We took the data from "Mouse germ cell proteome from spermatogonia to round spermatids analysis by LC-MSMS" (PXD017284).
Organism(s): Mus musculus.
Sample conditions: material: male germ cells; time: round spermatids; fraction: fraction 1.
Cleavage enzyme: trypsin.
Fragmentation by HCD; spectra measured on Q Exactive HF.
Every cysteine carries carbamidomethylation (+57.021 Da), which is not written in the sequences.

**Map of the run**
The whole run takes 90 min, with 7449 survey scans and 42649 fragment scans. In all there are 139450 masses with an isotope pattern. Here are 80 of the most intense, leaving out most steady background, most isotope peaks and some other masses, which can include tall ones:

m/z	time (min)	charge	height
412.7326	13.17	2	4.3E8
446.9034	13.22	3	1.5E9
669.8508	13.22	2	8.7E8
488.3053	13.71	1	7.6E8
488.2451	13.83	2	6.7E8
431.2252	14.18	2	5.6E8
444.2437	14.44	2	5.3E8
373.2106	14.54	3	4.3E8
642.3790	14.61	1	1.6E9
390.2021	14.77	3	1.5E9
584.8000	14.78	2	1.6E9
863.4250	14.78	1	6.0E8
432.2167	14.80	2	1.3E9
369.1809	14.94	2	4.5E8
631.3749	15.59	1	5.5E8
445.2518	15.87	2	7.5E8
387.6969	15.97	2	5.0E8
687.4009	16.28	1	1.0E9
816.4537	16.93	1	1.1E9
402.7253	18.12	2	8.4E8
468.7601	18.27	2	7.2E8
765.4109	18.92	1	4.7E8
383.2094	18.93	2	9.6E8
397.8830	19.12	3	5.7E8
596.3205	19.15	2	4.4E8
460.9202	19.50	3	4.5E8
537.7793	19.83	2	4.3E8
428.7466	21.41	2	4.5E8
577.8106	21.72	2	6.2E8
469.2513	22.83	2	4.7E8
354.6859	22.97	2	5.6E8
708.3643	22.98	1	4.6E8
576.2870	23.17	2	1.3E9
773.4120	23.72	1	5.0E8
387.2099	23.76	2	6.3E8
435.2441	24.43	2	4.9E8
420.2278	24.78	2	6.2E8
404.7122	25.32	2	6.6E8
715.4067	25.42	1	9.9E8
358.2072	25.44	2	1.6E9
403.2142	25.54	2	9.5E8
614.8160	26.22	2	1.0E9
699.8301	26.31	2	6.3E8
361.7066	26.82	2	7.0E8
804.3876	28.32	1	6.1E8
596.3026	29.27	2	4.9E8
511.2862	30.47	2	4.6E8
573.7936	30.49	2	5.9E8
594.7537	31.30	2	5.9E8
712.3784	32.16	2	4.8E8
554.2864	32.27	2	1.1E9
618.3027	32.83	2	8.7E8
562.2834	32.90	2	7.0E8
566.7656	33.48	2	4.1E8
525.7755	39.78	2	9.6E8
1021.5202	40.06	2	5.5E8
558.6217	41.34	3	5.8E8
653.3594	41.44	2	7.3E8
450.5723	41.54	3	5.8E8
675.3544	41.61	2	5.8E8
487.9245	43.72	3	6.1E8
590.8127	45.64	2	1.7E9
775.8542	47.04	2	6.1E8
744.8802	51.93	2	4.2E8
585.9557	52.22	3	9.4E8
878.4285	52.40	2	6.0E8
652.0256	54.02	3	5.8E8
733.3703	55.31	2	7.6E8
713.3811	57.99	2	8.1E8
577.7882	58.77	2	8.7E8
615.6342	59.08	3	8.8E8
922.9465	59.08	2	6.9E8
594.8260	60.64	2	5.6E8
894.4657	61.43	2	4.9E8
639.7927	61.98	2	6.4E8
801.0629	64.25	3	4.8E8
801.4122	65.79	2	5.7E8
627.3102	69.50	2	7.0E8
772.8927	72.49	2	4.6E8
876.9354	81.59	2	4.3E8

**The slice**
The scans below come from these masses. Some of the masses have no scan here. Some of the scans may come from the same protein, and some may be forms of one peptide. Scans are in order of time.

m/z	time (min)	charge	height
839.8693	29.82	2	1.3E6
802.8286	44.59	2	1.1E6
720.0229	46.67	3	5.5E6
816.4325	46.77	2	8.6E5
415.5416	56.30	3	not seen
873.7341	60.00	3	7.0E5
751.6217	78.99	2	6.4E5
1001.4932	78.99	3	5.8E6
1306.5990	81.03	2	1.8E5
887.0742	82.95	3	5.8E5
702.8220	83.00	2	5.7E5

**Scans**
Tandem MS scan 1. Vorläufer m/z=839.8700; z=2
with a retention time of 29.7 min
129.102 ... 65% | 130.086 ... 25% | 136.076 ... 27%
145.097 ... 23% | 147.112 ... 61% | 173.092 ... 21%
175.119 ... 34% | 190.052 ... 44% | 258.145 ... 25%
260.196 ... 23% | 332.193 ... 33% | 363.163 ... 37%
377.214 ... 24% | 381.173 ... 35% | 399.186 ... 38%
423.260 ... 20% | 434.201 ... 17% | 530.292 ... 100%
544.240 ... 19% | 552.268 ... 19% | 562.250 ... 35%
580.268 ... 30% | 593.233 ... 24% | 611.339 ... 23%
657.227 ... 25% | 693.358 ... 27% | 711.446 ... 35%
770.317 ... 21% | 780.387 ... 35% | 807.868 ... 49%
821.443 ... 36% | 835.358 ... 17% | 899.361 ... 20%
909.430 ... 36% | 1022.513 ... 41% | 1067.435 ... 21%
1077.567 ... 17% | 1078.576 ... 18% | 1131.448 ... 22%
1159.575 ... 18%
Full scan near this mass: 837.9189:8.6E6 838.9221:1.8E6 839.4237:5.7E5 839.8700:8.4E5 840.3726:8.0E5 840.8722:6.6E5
Ions assigned:
y1: 147.112
y3: 332.193
y5: 530.292
y6: 693.358
y7: 780.387
y8: 909.430
y9: 1022.513
y10: 1159.575
b1: 190.052
b5: 657.227
b6: 770.317
b7: 899.361
y1-H2O: 129.102
y1-NH3: 130.086
y2-NH3: 258.145
b5-CH4SO: 593.233
b7-CH4SO: 835.358
b9-H2O: 1131.448
parent-CH4SO²⁺: 807.868
Imm-Y: 136.076
Proposed sequence: (+42.01)-M(+15.99)DQSHLESYPTGQK, 99%
From: Tumor protein D52-like 3 (Trpd52l3, Q9CQ14)

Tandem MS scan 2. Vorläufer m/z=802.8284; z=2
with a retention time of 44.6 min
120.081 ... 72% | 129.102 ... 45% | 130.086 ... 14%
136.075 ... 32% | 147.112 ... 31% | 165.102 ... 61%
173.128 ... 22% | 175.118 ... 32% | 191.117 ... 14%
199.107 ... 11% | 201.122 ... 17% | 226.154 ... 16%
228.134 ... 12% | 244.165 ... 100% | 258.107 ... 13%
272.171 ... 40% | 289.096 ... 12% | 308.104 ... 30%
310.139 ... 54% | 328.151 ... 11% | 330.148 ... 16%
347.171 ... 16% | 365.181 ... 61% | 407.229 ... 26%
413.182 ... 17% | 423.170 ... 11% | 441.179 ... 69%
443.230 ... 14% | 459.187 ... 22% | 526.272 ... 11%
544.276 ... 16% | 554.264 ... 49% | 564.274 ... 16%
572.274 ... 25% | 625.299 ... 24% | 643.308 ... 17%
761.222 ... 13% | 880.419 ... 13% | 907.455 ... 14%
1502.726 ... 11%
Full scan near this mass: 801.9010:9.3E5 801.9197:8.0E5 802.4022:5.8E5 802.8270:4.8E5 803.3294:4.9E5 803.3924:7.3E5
Ions assigned:
y1: 147.112
y2: 244.165
y3: 407.229
y7: 880.419
b2: 308.104
y1-H2O: 129.102
y1-NH3: 130.086
y2-H2O: 226.154
Imm-F: 120.081
Imm-Y: 136.075
Proposed sequence: FCQECNN(+0.98)MLYPK, 45% or FCQECN(+0.98)NMLYPK, 35% or anything else, 20%
From: DNA-directed RNA polymerase II subunit RPB9 (Polr2i, P60898), if the peptide is right

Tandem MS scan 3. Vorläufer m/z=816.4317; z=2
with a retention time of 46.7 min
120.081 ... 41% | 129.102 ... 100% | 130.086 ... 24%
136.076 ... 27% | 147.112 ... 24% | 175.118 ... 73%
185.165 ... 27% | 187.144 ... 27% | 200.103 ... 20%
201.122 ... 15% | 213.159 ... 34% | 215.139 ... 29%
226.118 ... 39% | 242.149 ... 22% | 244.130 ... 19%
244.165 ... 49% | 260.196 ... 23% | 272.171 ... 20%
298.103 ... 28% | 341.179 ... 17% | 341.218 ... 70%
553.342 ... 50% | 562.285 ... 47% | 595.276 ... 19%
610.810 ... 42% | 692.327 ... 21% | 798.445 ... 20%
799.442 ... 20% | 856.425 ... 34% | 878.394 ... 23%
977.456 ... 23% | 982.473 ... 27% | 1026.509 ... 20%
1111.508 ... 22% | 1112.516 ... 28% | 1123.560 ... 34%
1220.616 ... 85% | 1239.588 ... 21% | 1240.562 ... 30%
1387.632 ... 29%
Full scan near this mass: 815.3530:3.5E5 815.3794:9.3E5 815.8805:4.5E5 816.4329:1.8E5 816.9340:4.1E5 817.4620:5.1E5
Ions assigned:
y1: 147.112
y2: 244.165
y10: 1026.509
y11: 1123.560
y11²⁺: 562.285
y12: 1220.616
y12²⁺: 610.810
b2: 213.159
b3: 341.218
y1-H2O: 129.102
y1-NH3: 130.086
a2: 185.165
Proposed sequence: VLQAPPPDIGN(+0.98)GEVPK, 75% or anything else, 25%
From: Remodeling and spacing factor 1 (Rsf1, E9PWW9), if the peptide is right

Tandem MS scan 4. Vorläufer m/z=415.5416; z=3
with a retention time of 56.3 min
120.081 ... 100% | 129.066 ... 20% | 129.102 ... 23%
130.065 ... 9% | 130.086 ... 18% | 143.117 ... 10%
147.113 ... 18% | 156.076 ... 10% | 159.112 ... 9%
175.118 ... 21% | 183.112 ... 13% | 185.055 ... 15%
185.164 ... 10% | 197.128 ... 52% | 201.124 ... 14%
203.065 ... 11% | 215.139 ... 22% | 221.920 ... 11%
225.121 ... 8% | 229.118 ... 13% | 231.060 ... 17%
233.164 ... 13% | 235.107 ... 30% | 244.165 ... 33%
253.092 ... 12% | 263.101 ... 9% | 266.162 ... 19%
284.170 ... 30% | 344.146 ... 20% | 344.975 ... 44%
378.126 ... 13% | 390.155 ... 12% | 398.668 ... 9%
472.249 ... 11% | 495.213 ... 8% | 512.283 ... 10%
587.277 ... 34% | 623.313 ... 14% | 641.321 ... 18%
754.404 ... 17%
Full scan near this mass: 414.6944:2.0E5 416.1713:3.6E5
Ions assigned:
y1: 147.113
b5: 512.283
b6: 641.321
b7: 754.404
y1-H2O: 129.102
y1-NH3: 130.086
y5-NH3: 587.277
b2-NH3: 225.121
b6-H2O: 623.313
Proposed sequence: QLVNGEINDDK, 90%
From: Remodeling and spacing factor 1 (Rsf1, E9PWW9)

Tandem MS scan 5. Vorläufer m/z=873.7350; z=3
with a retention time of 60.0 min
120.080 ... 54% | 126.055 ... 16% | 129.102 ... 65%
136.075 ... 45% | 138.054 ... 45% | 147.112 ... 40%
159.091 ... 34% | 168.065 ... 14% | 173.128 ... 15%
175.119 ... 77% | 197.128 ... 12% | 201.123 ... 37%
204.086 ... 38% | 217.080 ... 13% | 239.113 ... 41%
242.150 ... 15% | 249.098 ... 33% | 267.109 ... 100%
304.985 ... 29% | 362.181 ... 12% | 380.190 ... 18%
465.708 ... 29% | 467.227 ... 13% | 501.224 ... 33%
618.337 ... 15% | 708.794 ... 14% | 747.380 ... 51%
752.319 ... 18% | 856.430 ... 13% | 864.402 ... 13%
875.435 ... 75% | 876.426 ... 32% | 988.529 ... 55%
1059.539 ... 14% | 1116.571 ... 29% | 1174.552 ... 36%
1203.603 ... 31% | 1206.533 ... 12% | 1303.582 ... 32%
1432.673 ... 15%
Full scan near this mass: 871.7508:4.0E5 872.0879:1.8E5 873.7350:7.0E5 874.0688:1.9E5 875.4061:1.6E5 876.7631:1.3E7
Ions assigned:
y1: 175.119
y5: 618.337
y6: 747.380
y7: 875.435
y8: 988.529
y9: 1116.571
y10: 1203.603
y12: 1432.673
b2: 267.109
b3: 380.190
b4: 467.227
b9²⁺: 465.708
b10²⁺: 501.224
b13²⁺: 708.794
b14²⁺: 752.319
b2-H2O: 249.098
b3-H2O: 362.181
a2: 239.113
internal IS-CO: 173.128
internal IS: 201.123
internal QL: 242.150
Imm-W: 159.091
Proposed sequence: HEISPGHDGAWNDSQLQEMAQLR, 99%
From: Autophagy-related protein 16-1 (Atg16l1, Q8C0J2)

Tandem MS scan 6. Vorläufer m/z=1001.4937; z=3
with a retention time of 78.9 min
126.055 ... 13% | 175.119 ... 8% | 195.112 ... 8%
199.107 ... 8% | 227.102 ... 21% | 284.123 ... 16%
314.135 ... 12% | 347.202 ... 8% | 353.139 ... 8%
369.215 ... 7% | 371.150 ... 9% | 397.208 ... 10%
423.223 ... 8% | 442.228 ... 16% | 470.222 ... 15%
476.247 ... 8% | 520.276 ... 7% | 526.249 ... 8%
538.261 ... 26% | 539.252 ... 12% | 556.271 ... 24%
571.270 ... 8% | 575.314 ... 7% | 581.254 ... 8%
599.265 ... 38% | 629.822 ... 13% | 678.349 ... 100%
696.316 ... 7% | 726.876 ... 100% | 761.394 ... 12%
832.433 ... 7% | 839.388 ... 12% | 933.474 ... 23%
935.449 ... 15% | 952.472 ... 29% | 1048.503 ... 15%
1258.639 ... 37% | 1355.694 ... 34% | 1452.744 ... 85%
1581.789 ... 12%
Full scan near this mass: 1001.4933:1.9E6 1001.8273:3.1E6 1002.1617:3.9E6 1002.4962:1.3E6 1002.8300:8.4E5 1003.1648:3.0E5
Ions assigned:
y1: 175.119
y3: 347.202
y4: 476.247
y5: 575.314
y6: 761.394
y7: 832.433
y8: 933.474
y9: 1048.503
y11: 1258.639
y11²⁺: 629.822
y12: 1355.694
y12²⁺: 678.349
y13: 1452.744
y13²⁺: 726.876
y14: 1581.789
b5: 556.271
b8: 839.388
b9: 952.472
b5-H2O: 538.261
b9-NH3: 935.449
internal PP: 195.112
internal PE-CO: 199.107
internal PE: 227.102
internal APD: 284.123
internal PES: 314.135
internal PDAI: 397.208
internal VEPP: 423.223
internal PESGV: 470.222
internal PPPLD: 520.276
internal PESGVE: 599.265
Proposed sequence: ELQNAPDAIPESGVEPPPLDTAWVEATR, 99%
From: COP9 signalosome complex subunit 1 (Gps1, Q99LD4)

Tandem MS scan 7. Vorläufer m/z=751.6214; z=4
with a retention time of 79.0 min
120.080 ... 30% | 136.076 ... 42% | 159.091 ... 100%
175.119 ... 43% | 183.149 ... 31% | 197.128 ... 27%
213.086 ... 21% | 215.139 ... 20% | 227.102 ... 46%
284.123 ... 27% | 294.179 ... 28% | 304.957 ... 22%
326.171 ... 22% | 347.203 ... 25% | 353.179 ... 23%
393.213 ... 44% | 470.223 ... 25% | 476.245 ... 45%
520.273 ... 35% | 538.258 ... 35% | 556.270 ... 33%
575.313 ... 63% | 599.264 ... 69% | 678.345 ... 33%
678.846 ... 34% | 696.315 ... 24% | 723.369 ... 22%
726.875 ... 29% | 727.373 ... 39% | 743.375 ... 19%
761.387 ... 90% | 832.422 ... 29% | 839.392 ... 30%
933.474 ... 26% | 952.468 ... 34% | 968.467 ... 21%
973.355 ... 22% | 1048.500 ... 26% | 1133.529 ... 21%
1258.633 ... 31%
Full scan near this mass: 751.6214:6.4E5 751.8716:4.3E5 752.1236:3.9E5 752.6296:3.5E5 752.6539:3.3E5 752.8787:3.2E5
Ions assigned:
y1: 175.119
y3: 347.203
y4: 476.245
y5: 575.313
y6: 761.387
y7: 832.422
y8: 933.474
y9: 1048.500
y11: 1258.633
y12²⁺: 678.345
y13²⁺: 726.875
b5: 556.270
b8: 839.392
b9: 952.468
y6-H2O: 743.375
y18-H2O²⁺: 968.467
b3-H2O: 353.179
b5-H2O: 538.258
a2: 215.139
internal PD: 213.086
internal PE: 227.102
internal APD: 284.123
internal VEP: 326.171
internal PESGV: 470.223
internal PPPLD: 520.273
internal PESGVE: 599.264
Imm-W: 159.091
y12²⁺ iso1: 678.846
y13²⁺ iso1: 727.373
Proposed sequence: ELQNAPDAIPESGVEPPPLDTAWVEATR selected as M+1, 99%
From: COP9 signalosome complex subunit 1 (Gps1, Q99LD4)

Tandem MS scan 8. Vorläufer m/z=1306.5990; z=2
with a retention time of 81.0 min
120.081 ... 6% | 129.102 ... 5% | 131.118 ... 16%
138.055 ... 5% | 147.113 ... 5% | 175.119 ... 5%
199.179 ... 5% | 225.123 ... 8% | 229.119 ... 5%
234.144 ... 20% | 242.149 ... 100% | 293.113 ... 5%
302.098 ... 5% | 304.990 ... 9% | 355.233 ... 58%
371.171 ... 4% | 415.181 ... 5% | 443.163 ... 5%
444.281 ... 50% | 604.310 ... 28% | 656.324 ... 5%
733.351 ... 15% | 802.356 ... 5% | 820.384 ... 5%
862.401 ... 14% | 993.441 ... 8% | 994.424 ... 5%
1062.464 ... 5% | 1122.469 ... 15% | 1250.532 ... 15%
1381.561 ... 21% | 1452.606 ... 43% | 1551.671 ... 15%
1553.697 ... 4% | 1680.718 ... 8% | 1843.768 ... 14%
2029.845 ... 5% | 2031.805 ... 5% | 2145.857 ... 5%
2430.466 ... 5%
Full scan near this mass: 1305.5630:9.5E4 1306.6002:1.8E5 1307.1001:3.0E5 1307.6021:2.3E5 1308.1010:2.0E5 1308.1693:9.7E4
Ions assigned:
y1: 147.113
y2: 234.144
y4: 444.281
y5: 604.310
y6: 733.351
y7: 862.401
y8: 993.441
y9: 1122.469
y10: 1250.532
y11: 1381.561
y12: 1452.606
y13: 1551.671
y14: 1680.718
y15: 1843.768
y17: 2029.845
b2: 242.149
b3: 355.233
y1-H2O: 129.102
b2-NH3: 225.123
internal LD: 229.119
internal EY: 293.113
internal DGE: 302.098
internal CPI: 371.171
internal LDGE: 415.181
Proposed sequence: LQLLDGEYEVAMQEMEECPISK, 99%
From: Polycomb protein Suz12 (Suz12, Q80U70)

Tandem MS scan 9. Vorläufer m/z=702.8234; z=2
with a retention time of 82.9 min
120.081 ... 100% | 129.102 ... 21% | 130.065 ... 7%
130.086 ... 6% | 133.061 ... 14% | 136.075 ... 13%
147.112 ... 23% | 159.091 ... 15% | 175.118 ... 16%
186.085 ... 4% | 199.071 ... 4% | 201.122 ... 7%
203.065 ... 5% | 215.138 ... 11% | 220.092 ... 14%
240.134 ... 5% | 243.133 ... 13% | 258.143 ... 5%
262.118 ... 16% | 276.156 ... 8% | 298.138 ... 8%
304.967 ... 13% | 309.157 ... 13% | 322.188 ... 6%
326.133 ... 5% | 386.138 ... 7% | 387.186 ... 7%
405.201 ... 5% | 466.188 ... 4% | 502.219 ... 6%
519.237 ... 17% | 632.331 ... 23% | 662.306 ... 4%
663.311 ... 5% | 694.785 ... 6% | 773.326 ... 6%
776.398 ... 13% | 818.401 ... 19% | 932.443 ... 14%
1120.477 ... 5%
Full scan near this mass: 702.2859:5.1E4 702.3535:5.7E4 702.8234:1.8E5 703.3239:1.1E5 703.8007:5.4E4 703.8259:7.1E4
Ions assigned:
y1: 147.112
y2: 276.156
y3: 405.201
y4: 519.237
y5: 632.331
y6: 818.401
y7: 932.443
b3: 326.133
b6: 773.326
y1-H2O: 129.102
y1-NH3: 130.086
y2-H2O: 258.143
y3-H2O: 387.186
y4-NH3: 502.219
a2: 199.071
a3: 298.138
internal FN: 262.118
Imm-F: 120.081
Imm-W: 159.091
Proposed sequence: (-17.03)-QDVFNWLNEEK, 99%
From: Serine/threonine-protein phosphatase 6 regulatory subunit 1 (Ppp6r1, Q7TSI3)

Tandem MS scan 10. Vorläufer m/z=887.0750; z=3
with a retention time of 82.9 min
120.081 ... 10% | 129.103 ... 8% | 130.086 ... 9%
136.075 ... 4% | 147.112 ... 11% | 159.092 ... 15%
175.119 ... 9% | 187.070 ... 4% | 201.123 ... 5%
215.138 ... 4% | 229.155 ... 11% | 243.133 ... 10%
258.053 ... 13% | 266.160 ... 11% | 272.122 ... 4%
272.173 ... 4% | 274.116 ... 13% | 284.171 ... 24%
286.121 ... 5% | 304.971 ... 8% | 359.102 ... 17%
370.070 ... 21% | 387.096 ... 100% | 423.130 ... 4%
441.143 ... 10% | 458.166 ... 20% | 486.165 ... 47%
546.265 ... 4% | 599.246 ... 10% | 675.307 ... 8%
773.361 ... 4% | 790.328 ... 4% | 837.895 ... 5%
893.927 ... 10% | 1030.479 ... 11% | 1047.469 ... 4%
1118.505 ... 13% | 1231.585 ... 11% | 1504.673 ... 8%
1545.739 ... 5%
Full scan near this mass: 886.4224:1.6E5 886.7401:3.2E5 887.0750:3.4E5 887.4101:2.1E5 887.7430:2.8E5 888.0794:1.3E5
Ions assigned: none made
Proposed sequence: not identified

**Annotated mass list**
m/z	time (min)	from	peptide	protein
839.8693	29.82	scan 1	(+42.01)-M(+15.99)DQSHLESYPTGQK	Trpd52l3
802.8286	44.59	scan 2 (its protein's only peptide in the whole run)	FCQECNN(+0.98)MLYPK (only a guess)	Polr2i, if the peptide is right (rests on one peptide)
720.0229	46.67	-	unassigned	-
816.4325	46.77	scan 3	VLQAPPPDIGN(+0.98)GEVPK (uncertain)	Rsf1, if the peptide is right
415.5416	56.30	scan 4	QLVNGEINDDK	Rsf1
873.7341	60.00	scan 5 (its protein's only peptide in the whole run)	HEISPGHDGAWNDSQLQEMAQLR	Atg16l1 (rests on one peptide)
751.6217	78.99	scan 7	ELQNAPDAIPESGVEPPPLDTAWVEATR selected as M+1	Gps1
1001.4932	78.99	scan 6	ELQNAPDAIPESGVEPPPLDTAWVEATR	Gps1
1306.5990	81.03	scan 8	LQLLDGEYEVAMQEMEECPISK	Suz12
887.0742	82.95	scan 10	unassigned	-
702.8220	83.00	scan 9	(-17.03)-QDVFNWLNEEK	Ppp6r1